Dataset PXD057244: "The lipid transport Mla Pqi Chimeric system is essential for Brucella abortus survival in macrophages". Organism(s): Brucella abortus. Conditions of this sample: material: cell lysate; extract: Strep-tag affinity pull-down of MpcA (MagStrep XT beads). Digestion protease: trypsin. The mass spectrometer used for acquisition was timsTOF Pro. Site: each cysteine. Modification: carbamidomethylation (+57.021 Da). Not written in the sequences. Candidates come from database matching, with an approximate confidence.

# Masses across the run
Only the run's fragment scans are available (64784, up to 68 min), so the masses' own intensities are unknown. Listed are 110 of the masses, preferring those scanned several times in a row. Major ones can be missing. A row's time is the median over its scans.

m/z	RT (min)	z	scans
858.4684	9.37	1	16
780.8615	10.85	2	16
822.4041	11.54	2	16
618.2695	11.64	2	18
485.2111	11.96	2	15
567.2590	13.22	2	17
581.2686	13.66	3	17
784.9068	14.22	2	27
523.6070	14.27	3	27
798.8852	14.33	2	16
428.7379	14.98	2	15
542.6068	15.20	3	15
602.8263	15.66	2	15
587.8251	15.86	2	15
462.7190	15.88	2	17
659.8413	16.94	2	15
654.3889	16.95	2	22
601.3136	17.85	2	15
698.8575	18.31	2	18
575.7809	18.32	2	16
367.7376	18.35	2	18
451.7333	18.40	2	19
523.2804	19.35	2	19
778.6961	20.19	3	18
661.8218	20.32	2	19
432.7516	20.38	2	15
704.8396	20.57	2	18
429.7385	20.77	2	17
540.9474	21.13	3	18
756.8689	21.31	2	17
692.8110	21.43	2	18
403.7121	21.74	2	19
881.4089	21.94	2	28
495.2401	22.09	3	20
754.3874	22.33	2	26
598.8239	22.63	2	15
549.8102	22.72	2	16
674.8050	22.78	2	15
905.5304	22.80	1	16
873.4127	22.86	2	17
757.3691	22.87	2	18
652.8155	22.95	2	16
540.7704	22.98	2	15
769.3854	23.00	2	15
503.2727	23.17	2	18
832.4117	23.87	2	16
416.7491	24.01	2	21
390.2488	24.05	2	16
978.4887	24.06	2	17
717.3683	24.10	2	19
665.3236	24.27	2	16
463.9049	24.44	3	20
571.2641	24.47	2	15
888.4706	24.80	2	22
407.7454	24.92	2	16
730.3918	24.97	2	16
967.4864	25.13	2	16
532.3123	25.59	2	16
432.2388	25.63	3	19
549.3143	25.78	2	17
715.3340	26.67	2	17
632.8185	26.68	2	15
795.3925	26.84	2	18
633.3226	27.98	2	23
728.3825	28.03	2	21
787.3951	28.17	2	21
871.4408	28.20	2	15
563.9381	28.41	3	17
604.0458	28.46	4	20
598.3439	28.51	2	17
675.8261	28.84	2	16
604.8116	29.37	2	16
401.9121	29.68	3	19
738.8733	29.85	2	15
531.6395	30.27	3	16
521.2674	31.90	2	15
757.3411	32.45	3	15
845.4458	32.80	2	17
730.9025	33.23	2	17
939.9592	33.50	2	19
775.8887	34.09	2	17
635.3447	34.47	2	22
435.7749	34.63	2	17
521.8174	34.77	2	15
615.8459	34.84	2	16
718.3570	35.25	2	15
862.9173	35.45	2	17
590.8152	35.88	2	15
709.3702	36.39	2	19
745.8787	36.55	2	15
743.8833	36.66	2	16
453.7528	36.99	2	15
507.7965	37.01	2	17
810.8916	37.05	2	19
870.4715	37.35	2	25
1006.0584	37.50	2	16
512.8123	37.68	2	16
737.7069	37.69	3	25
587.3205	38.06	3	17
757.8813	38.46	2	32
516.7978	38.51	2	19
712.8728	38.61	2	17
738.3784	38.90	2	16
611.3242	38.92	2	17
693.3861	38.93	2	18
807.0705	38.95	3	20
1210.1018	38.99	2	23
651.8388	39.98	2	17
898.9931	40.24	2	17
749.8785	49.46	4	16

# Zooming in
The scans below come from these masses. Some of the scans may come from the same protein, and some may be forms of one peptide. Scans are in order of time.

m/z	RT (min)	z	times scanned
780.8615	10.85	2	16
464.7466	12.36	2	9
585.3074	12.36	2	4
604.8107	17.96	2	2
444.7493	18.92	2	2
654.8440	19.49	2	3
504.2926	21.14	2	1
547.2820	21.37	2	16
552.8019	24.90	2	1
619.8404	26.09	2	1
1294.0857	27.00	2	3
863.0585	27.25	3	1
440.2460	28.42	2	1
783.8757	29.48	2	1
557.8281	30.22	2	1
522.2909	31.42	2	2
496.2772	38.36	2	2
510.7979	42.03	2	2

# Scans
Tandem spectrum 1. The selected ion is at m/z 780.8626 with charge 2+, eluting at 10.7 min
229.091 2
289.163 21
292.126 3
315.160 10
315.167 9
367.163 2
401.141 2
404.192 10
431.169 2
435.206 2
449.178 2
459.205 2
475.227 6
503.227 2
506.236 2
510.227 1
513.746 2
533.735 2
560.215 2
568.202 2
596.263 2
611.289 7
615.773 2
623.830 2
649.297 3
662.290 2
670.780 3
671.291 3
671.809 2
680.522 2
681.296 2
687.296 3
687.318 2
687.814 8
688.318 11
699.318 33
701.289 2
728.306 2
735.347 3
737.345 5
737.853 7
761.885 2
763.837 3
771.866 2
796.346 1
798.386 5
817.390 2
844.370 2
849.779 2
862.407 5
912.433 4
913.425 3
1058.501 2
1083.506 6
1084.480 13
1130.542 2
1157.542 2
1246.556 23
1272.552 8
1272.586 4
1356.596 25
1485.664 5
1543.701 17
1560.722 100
Fragment matches: none made
Potential peptides: unknown

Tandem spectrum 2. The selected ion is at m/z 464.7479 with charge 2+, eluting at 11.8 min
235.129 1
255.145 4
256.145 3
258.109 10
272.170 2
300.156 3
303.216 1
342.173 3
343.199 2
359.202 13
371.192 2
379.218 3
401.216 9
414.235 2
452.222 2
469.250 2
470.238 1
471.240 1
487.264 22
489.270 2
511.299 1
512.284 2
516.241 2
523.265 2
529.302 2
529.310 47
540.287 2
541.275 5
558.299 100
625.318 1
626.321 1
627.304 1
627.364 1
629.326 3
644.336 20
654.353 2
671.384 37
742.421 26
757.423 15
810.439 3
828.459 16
Fragment matches: 272.170 [y2 +PR], 359.202 [y3 +S], 487.264 [y4 +Q], 558.299 [y5 +A], 671.384 [y6 +I], 742.421 [y7 +A], 258.109 [b3 +DAA], 371.192 [b4 +I], 255.145 [y2-NH3], 342.173 [y3-NH3], 469.250 [y4-H2O], 470.238 [y4-NH3], 235.129 [y4-H2O 2+], 540.287 [y5-H2O], 541.275 [y5-NH3], 654.353 [y6-NH3], 343.199 [a4]
Potential peptides:
  DAAIAQSPR [99%]
From: Membrane protein insertase YidC (yidC, Q576U0)
Likely also present: VAIDPERK, charge 2, m/z 464.27; its peaks: 303.216 [y2], 529.310 [y4], 625.318 [b6], 644.336 [y5], 757.423 [y6], 828.459 [y7]

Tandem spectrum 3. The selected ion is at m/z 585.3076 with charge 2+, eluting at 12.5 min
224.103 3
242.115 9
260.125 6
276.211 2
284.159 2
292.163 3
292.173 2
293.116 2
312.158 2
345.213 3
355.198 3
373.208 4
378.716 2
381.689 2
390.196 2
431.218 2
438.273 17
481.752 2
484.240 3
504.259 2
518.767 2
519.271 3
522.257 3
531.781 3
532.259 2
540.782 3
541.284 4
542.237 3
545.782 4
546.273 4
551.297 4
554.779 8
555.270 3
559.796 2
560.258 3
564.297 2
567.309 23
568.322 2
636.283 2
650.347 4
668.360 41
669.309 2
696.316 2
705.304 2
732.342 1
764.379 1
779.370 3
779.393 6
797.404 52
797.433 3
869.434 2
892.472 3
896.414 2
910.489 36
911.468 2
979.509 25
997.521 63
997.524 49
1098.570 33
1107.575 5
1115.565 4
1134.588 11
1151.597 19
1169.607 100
Fragment matches: none made
Potential peptides: no confident match

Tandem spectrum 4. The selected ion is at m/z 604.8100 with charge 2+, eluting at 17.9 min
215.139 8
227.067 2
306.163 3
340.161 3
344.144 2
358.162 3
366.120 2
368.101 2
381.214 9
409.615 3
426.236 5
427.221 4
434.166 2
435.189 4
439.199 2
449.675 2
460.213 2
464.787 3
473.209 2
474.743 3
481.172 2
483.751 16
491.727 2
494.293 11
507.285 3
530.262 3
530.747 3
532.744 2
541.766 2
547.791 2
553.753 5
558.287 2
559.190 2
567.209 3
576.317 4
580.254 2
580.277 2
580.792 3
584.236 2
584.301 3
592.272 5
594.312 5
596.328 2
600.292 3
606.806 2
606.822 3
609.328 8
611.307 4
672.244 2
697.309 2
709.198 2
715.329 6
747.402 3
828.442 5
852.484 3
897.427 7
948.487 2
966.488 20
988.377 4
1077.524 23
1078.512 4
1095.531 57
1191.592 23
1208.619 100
Fragment matches: 381.214 [y3 +SFK], 494.293 [y4 +I], 609.328 [y5 +D], 426.236 [y7 2+ +NK], 966.488 [y8 +D], 483.751 [y8 2+], 1095.531 [y9 +E], 358.162 [b3 +IED], 600.292 [b5 +NK], 715.329 [b6 +D], 948.487 [y8-H2O], 474.743 [y8-H2O 2+], 1077.524 [y9-H2O], 1078.512 [y9-NH3], 697.309 [b6-H2O], 897.427 [b8-H2O], 215.139 [a2], 1208.619 [precursor]
Potential peptides:
  IEDNKDISFK [99%]
From: Membrane protein insertase YidC (yidC, Q576U0)

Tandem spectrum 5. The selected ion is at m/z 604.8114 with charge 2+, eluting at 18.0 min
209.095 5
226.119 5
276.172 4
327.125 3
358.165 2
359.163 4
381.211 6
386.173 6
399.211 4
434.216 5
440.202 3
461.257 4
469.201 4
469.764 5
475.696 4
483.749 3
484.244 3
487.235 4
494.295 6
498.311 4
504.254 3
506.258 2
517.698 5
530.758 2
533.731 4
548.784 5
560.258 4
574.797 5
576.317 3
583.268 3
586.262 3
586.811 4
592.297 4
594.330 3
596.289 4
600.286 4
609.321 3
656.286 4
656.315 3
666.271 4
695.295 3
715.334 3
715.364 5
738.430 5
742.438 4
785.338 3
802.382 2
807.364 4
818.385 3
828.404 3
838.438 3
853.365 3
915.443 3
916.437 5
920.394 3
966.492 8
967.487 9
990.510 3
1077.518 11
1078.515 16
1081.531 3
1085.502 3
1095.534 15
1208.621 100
The same precursor as scan 4 and at about the same time. The peaks in common include that scan's b3, b6, y3, y4, y5, y8, y8 2+ and y9.
Fragment matches: 381.211 [y3 +SFK], 494.295 [y4 +I], 609.321 [y5 +D], 966.492 [y8 +DNK], 483.749 [y8 2+], 1095.534 [y9 +E], 358.165 [b3 +IED], 715.334 [b6 +NKD], 828.404 [b7 +I], 915.443 [b8 +S], 276.172 [y2-H2O], 592.297 [y5-NH3], 1077.518 [y9-H2O], 1078.515 [y9-NH3], 583.268 [b5-NH3], 596.289 [precursor-NH3 2+], 1208.621 [precursor]
Potential peptides:
  IEDNKDISFK [99%]
From: Membrane protein insertase YidC (yidC, Q576U0)

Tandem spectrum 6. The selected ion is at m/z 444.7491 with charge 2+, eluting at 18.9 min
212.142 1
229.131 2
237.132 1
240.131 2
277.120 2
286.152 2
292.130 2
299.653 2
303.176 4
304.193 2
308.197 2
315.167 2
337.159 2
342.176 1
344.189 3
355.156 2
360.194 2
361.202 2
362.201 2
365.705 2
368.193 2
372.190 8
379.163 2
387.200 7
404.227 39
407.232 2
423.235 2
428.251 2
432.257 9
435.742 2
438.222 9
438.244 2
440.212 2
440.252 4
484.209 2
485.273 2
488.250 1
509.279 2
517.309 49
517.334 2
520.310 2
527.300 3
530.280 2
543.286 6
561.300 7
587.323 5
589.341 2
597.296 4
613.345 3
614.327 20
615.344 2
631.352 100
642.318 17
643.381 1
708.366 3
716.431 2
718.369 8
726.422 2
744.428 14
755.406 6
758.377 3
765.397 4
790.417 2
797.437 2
Fragment matches: 303.176 [y3 +GAR], 404.227 [y4 +T], 517.309 [y5 +L], 631.352 [y6 +N], 744.428 [y7 +I], 372.190 [b4], 485.273 [b5 +L], 229.131 [y2-NH3], 286.152 [y3-NH3], 387.200 [y4-NH3], 613.345 [y6-H2O], 614.327 [y6-NH3], 726.422 [y7-H2O], 407.232 [y8-H2O 2+], 240.131 [b3-H2O], 355.156 [b4-NH3], 435.742 [precursor-H2O 2+], 315.167 [internal SIN], 428.251 [internal SINL]
Potential peptides:
  GSINLTGAR [99%]
From: Membrane protein insertase YidC (yidC, Q576U0)

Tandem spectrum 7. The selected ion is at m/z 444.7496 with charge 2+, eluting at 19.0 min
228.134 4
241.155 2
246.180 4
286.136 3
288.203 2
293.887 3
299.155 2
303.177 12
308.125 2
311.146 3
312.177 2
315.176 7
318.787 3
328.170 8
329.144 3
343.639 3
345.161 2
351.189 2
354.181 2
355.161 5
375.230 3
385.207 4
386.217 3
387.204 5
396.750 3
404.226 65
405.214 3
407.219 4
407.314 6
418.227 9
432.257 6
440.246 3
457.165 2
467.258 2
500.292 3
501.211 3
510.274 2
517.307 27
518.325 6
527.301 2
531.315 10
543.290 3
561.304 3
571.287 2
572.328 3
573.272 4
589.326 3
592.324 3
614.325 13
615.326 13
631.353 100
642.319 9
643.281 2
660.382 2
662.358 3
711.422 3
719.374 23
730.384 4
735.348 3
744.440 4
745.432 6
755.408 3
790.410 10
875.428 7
The same precursor as scan 6 and at about the same time. Recurring here: scan 6's y3, y4, y5, y6 and y7.
Fragment matches: 303.177 [y3 +GAR], 404.226 [y4 +T], 517.307 [y5 +L], 631.353 [y6 +N], 744.440 [y7 +I], 386.217 [y4-H2O], 387.204 [y4-NH3], 614.325 [y6-NH3], 354.181 [b4-H2O], 355.161 [b4-NH3], 467.258 [b5-H2O], 228.134 [internal IN]
Potential peptides:
  GSINLTGAR [99%]
From: Membrane protein insertase YidC (yidC, Q576U0)

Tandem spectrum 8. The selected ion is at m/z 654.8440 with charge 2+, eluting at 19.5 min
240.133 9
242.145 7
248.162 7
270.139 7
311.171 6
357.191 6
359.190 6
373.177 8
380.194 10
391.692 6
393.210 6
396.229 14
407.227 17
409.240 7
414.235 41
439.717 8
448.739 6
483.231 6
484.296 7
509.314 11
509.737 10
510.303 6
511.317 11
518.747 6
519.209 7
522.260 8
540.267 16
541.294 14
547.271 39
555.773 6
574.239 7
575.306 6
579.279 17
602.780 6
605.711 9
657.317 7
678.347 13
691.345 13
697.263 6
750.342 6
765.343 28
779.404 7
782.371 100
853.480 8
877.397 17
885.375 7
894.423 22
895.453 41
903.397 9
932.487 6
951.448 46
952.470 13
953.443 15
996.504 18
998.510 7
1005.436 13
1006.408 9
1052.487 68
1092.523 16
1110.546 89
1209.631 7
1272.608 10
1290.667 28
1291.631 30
Fragment matches: 248.162 [y2 +TK], 540.267 [y4 +YE], 782.371 [y6 +QN], 391.692 [y6 2+], 895.453 [y7 +I], 996.504 [y8 +T], 1110.546 [y9 +N], 555.773 [y9 2+], 1209.631 [y10 +V], 414.235 [b4], 932.487 [b8], 359.190 [y3-H2O], 522.260 [y4-H2O], 765.343 [y6-NH3], 439.717 [y7-NH3 2+], 1092.523 [y9-H2O], 547.271 [y9-NH3 2+], 396.229 [b4-H2O], 509.314 [b5-H2O]
Potential peptides:
  VVNTIQNYETK [99%]
From: Membrane protein insertase YidC (yidC, Q576U0)
Likely also present: ASVTGDTVGDPYK, charge 2, m/z 655.31; its peaks: 407.227 [y3], 579.279 [y5], 678.347 [y6], 894.423 [y8], 951.448 [y9], 1052.487 [y10]

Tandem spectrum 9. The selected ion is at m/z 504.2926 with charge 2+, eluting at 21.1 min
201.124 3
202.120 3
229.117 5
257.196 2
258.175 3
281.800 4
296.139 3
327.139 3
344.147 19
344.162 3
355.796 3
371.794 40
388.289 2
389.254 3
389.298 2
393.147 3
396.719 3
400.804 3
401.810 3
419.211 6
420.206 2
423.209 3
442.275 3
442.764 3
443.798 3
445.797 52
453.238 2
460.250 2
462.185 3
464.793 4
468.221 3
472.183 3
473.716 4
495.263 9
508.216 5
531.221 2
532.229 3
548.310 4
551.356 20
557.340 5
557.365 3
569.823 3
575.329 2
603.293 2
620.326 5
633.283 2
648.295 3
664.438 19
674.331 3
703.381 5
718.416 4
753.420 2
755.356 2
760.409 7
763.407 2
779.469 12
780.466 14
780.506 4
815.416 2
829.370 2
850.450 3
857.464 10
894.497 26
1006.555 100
Fragment matches: 388.289 [y3 +LKK], 551.356 [y4 +Y], 664.438 [y5 +L], 779.469 [y6 +D], 894.497 [y7 +D], 229.117 [b2 +LD], 344.147 [b3 +D], 257.196 [y2-H2O], 201.124 [a2]
Potential peptides:
  LDDLYLKK [99%]
From: Membrane protein insertase YidC (yidC, Q576U0)

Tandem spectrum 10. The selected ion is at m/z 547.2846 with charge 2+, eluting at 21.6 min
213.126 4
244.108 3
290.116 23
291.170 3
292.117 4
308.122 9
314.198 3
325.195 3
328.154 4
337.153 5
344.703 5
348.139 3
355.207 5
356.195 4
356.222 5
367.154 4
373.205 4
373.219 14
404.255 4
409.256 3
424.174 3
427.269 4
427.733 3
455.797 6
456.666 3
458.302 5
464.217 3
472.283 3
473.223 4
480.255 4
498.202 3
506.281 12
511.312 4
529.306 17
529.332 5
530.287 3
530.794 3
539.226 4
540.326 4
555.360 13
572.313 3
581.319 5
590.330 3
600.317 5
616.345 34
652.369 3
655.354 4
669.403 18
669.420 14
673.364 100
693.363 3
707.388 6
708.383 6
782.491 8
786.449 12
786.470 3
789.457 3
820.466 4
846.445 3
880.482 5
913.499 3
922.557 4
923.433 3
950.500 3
Fragment matches: 373.219 [y3 +PTR], 472.283 [y4 +V], 529.306 [y5 +G], 616.345 [y6 +S], 673.364 [y7 +G], 786.449 [y8 +L], 308.122 [b3 +GSY], 355.207 [y3-H2O], 356.195 [y3-NH3], 655.354 [y7-H2O], 290.116 [b3-H2O]
Potential peptides:
  GSYLGSGVPTR [99%]
From: Alcohol dehydrogenase, zinc-containing (BruAb2_0800, Q577J1)

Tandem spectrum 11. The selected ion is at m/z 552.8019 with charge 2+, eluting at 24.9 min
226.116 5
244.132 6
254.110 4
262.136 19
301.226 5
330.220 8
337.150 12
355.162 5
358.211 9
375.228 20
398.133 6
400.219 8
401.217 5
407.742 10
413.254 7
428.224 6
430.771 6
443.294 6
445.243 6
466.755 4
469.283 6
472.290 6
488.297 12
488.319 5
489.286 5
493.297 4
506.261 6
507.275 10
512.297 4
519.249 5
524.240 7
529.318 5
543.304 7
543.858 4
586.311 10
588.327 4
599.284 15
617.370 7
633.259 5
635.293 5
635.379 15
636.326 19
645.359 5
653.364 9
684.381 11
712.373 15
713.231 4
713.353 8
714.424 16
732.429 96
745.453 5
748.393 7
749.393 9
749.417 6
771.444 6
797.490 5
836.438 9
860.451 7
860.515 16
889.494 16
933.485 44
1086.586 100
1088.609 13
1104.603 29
Fragment matches: 262.136 [y2 +DK], 375.228 [y3 +L], 635.379 [y5 +FI], 732.429 [y6 +P], 860.515 [y7 +K], 430.771 [y7 2+], 244.132 [y2-H2O], 617.370 [y5-H2O], 714.424 [y6-H2O], 358.211 [y6-NH3 2+], 355.162 [b3-H2O], 599.284 [b5-H2O], 712.373 [b6-H2O], 713.353 [b6-NH3], 1104.603 [precursor]
Potential peptides:
  EDKPFILDK [99%]
From: Lipoprotein (BruAb1_1958, Q57AS2)

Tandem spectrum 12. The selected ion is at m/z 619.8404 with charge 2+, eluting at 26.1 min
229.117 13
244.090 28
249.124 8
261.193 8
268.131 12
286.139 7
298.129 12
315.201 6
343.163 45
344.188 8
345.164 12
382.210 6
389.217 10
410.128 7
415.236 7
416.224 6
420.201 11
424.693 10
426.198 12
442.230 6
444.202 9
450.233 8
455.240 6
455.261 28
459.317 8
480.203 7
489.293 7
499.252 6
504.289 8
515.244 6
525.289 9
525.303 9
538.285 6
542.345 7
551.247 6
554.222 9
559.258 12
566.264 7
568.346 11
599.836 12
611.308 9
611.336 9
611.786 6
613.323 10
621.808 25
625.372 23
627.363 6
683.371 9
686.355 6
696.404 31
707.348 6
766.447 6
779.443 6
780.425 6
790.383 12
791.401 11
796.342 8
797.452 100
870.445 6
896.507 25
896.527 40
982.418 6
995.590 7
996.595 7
Fragment matches: 455.261 [y4], 568.346 [y5 +L], 625.372 [y6 +G], 696.404 [y7 +A], 797.452 [y8 +T], 896.527 [y9 +V], 995.590 [y10 +V], 244.090 [b3 +GGE], 343.163 [b4 +V], 442.230 [b5 +V], 779.443 [y8-H2O], 780.425 [y8-NH3], 489.293 [y10-H2O 2+], 229.117 [internal EV], 268.131 [internal GEV-H2O], 286.139 [internal GEV], 382.210 [internal GLPN], 996.595 [y10 M+1]
Potential peptides:
  GGEVVTAGLPNPK [99%]
From: Alcohol dehydrogenase, zinc-containing (BruAb2_0800, Q577J1)

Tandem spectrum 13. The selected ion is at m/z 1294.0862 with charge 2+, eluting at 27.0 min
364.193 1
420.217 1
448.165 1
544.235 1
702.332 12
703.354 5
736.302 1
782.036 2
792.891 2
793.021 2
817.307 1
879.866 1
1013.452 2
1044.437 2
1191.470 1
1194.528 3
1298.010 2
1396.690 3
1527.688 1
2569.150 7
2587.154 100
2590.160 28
Fragment matches: 420.217 [y4], 702.332 [y7 +PGQ], 1396.690 [y14], 1527.688 [y15 +M], 1013.452 [y20 2+], 1194.528 [y24 2+], 1191.470 [b12], 544.235 [b6-H2O]
Potential peptides:
  QASSSTGDTPQMPANPDSIPGQGDTK [60%]
  another sequence or form [40%]
From: Membrane protein insertase YidC (yidC, Q576U0), if the peptide is right

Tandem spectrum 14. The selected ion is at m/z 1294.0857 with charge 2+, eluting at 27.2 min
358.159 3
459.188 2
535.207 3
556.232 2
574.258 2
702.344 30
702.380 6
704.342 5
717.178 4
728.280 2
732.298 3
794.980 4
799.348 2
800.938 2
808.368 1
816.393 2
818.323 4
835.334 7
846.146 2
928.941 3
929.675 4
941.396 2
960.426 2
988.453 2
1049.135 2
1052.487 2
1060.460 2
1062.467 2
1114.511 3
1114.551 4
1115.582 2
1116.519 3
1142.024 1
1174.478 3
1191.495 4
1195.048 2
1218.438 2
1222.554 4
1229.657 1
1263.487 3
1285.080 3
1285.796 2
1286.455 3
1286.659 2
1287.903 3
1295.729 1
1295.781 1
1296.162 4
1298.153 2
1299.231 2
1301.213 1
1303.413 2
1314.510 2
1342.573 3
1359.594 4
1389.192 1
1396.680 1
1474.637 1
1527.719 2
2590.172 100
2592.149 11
Fragment matches: 702.344 [y7], 1114.551 [y11], 1396.680 [y14 +PAN], 1527.719 [y15 +M], 1060.460 [b11], 1191.495 [b12 +M], 1359.594 [b14 +PA], 1142.024 [y23-H2O 2+], 818.323 [b9-NH3], 1174.478 [b12-NH3], 1342.573 [b14-NH3], 1285.080 [precursor-H2O 2+]
Potential peptides:
  QASSSTGDTPQMPANPDSIPGQGDTK [60%]
  another sequence or form [40%]
From: Membrane protein insertase YidC (yidC, Q576U0), if the peptide is right

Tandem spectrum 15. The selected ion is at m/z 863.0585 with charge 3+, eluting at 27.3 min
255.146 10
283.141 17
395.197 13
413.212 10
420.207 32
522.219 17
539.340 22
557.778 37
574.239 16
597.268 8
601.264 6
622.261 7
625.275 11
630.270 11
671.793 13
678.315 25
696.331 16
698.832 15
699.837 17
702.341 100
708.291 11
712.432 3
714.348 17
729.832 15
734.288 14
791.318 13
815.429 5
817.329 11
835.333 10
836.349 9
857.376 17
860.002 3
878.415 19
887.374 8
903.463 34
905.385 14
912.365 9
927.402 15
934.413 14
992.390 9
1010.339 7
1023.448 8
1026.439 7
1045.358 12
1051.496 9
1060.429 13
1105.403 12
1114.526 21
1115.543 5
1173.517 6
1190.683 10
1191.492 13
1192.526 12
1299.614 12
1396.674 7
Fragment matches: 420.207 [y4], 702.341 [y7 +PGQ], 815.429 [y8 +I], 1114.526 [y11 +PDS], 557.778 [y11 2+], 1299.614 [y13 +AN], 1396.674 [y14 +P], 698.832 [y14 2+], 734.288 [b8], 835.333 [b9 +T], 1191.492 [b12 +PQM], 601.264 [b7-H2O], 817.329 [b9-H2O], 857.376 [precursor-NH3 3+], 283.141 [internal PAN]
Potential peptides:
  QASSSTGDTPQMPANPDSIPGQGDTK [90%]
From: Membrane protein insertase YidC (yidC, Q576U0)

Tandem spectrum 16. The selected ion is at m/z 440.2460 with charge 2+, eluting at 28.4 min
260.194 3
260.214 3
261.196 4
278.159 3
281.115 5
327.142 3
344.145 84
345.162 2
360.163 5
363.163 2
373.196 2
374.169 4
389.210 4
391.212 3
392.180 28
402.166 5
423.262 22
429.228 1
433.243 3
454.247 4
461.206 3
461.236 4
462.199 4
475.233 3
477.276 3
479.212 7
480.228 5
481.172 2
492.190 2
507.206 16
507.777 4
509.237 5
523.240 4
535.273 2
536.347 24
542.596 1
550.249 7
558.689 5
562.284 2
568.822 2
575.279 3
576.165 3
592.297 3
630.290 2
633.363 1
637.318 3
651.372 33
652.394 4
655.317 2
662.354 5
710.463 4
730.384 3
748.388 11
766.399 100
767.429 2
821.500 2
Relative to scan 9, the neutral mass is about 128.09 Da lighter. Shared peaks include scan 9's b3. Moved by the same mass: scan 9's y3 to 260.194 (y2 here), y4 to 423.262 (y3 here), y5 to 536.347 (y4 here), y6 to 651.372 (y5 here), y7 to 766.399 (y6 here).
Fragment matches: 260.194 [y2 +LK], 423.262 [y3 +Y], 536.347 [y4 +L], 651.372 [y5 +D], 766.399 [y6 +D], 344.145 [b3 +LDD], 633.363 [y5-H2O], 748.388 [y6-H2O], 392.180 [internal DLY], 507.206 [internal DDLY]
Potential peptides:
  LDDLYLK [99%]
From: Membrane protein insertase YidC (yidC, Q576U0)

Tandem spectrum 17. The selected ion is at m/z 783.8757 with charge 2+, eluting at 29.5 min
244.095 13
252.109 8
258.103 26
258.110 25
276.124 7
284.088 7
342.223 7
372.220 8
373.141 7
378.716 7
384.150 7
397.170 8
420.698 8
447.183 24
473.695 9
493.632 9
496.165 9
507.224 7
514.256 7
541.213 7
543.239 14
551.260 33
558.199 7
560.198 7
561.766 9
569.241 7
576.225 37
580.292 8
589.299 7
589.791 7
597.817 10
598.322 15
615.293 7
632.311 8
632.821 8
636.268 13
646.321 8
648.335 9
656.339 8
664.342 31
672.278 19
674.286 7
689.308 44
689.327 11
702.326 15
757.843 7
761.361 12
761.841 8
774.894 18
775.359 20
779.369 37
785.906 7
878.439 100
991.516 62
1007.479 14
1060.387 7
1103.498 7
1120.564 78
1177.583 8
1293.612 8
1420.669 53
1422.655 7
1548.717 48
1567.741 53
Fragment matches: none made
Potential peptides: unidentified

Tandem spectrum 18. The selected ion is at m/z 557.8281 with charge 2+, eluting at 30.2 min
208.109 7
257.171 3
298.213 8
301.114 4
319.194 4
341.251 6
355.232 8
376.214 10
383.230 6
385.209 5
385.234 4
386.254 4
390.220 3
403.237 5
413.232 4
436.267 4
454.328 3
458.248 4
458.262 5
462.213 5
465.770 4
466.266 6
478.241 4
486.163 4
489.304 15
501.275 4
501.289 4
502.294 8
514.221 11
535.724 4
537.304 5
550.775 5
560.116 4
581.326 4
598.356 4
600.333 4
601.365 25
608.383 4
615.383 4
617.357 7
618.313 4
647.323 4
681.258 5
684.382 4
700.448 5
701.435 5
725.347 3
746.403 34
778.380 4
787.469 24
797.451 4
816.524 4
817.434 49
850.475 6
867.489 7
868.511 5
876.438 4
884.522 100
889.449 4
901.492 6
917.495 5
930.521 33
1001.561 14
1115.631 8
Fragment matches: 319.194 [y3 +ATK], 376.214 [y4 +G], 489.304 [y5 +L], 617.357 [y6 +Q], 746.403 [y7 +E], 817.434 [y8 +A], 930.521 [y9 +L], 465.770 [y9 2+], 1001.561 [y10 +A], 501.289 [y10 2+], 298.213 [b3 +LAL], 867.489 [b9], 600.333 [y6-NH3], 850.475 [b9-NH3], 385.209 [internal ALAE]
Potential peptides:
  LALAEQLGATK [99%]
From: Alcohol dehydrogenase, zinc-containing (BruAb2_0800, Q577J1)
Likely also present: TMPSVVVVER, charge 2, m/z 558.81; its peaks: 502.294 [y4], 601.365 [y5], 787.469 [y7], 884.522 [y8]

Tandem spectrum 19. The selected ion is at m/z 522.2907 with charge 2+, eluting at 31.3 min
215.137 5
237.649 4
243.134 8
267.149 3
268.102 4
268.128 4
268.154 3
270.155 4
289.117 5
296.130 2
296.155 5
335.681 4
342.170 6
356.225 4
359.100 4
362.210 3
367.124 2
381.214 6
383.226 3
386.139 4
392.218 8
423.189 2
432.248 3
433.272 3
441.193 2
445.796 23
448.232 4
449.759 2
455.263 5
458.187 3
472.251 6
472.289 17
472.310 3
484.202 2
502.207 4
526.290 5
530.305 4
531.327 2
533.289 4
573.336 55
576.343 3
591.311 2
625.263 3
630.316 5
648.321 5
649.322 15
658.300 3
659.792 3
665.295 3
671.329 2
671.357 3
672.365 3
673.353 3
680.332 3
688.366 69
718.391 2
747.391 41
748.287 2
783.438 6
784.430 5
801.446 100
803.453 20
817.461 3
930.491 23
Fragment matches: 472.289 [y4], 573.336 [y5 +T], 688.366 [y6 +D], 801.446 [y7 +I], 930.491 [y8 +E], 243.134 [b2 +IE], 455.263 [y4-NH3], 335.681 [y6-H2O 2+], 783.438 [y7-H2O], 392.218 [y7-H2O 2+], 215.137 [a2]
Potential peptides:
  IEIDTPSLR [99%]
From: Membrane protein insertase YidC (yidC, Q576U0)

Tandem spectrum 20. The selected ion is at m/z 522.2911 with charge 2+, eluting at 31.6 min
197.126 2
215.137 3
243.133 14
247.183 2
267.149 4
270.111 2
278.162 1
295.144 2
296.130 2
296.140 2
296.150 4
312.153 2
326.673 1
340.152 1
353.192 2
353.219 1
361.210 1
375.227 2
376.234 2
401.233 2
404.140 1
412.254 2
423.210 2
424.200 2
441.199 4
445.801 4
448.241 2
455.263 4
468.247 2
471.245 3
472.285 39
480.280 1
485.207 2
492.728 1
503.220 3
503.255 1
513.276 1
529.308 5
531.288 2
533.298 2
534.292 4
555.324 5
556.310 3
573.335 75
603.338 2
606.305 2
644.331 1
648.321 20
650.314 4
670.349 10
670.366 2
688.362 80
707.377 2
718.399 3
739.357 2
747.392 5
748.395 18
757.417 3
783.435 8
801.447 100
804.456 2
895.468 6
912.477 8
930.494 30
Same precursor as scan 19 and at about the same time. Recurring here: that scan's b2, y4, y5, y6, y7 and y8.
Fragment matches: 472.285 [y4], 573.335 [y5 +T], 688.362 [y6 +D], 801.447 [y7 +I], 401.233 [y7 2+], 930.494 [y8 +E], 243.133 [b2 +IE], 471.245 [b4 +ID], 455.263 [y4-NH3], 555.324 [y5-H2O], 556.310 [y5-NH3], 278.162 [y5-H2O 2+], 670.349 [y6-H2O], 783.435 [y7-H2O], 912.477 [y8-H2O], 215.137 [a2], 513.276 [precursor-H2O 2+]
Potential peptides:
  IEIDTPSLR [99%]
From: Membrane protein insertase YidC (yidC, Q576U0)

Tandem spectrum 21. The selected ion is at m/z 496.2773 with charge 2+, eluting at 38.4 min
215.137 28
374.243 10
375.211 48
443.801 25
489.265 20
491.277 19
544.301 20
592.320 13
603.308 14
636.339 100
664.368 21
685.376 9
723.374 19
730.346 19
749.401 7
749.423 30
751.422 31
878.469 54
Fragment matches: 374.243 [y3 +NLK], 489.265 [y4 +D], 636.339 [y5 +F], 749.423 [y6 +L], 375.211 [y6 2+], 878.469 [y7 +E], 215.137 [a2]
Potential peptides:
  IELFDNLK [99%]
From: Membrane protein insertase YidC (yidC, Q576U0)

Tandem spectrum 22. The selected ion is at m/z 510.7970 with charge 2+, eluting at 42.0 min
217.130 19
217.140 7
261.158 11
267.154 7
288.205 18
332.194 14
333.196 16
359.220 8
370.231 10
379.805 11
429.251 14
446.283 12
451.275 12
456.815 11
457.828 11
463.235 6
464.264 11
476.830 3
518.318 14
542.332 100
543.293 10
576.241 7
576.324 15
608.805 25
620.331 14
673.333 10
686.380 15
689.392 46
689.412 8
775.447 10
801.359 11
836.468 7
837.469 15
Fragment matches: 261.158 [y2 +NK], 542.332 [y5 +PLA], 689.392 [y6 +F], 836.468 [y7 +F], 332.194 [b3 +ALF], 576.324 [b5 +FP], 689.412 [b6 +L], 429.251 [internal FPLA]
Potential peptides:
  ALFFPLANK [99%]
From: Membrane protein insertase YidC (yidC, Q576U0)

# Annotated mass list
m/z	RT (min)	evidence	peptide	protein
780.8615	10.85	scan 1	unassigned	-
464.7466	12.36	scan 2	DAAIAQSPR	yidC
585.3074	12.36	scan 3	unassigned	-
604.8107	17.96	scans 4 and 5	IEDNKDISFK	yidC
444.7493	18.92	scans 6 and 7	GSINLTGAR	yidC
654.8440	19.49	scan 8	VVNTIQNYETK	yidC
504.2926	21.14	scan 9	LDDLYLKK	yidC
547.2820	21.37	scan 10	GSYLGSGVPTR	Alcohol dehydrogenase, zinc-containing (Q577J1)
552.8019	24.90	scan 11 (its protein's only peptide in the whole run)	EDKPFILDK	Lipoprotein (Q57AS2) (rests on one peptide)
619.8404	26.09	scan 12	GGEVVTAGLPNPK	Alcohol dehydrogenase, zinc-containing (Q577J1)
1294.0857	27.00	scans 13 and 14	QASSSTGDTPQMPANPDSIPGQGDTK (uncertain)	yidC, if the peptide is right
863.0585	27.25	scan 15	QASSSTGDTPQMPANPDSIPGQGDTK	yidC
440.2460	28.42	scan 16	LDDLYLK	yidC
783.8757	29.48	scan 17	unassigned	-
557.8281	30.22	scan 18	LALAEQLGATK	Alcohol dehydrogenase, zinc-containing (Q577J1)
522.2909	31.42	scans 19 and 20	IEIDTPSLR	yidC
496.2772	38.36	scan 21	IELFDNLK	yidC
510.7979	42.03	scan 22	ALFFPLANK	yidC

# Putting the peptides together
- Scans 2, 4, 5, 6, 7, 8, 9, 15, 16, 19, 20, 21 and 22: 10 peptides of Membrane protein insertase YidC (yidC, Q576U0). These scans cover residues 54-79, 88-122, 264-273, 342-352, 401-409 and 591-598 of its 610 residues. Scans 13 and 14 may belong here too.
- Scans 10, 12 and 18: 3 peptides of Alcohol dehydrogenase, zinc-containing (BruAb2_0800, Q577J1). These scans cover residues 231-241, 285-297 and 316-326 of its 375 residues.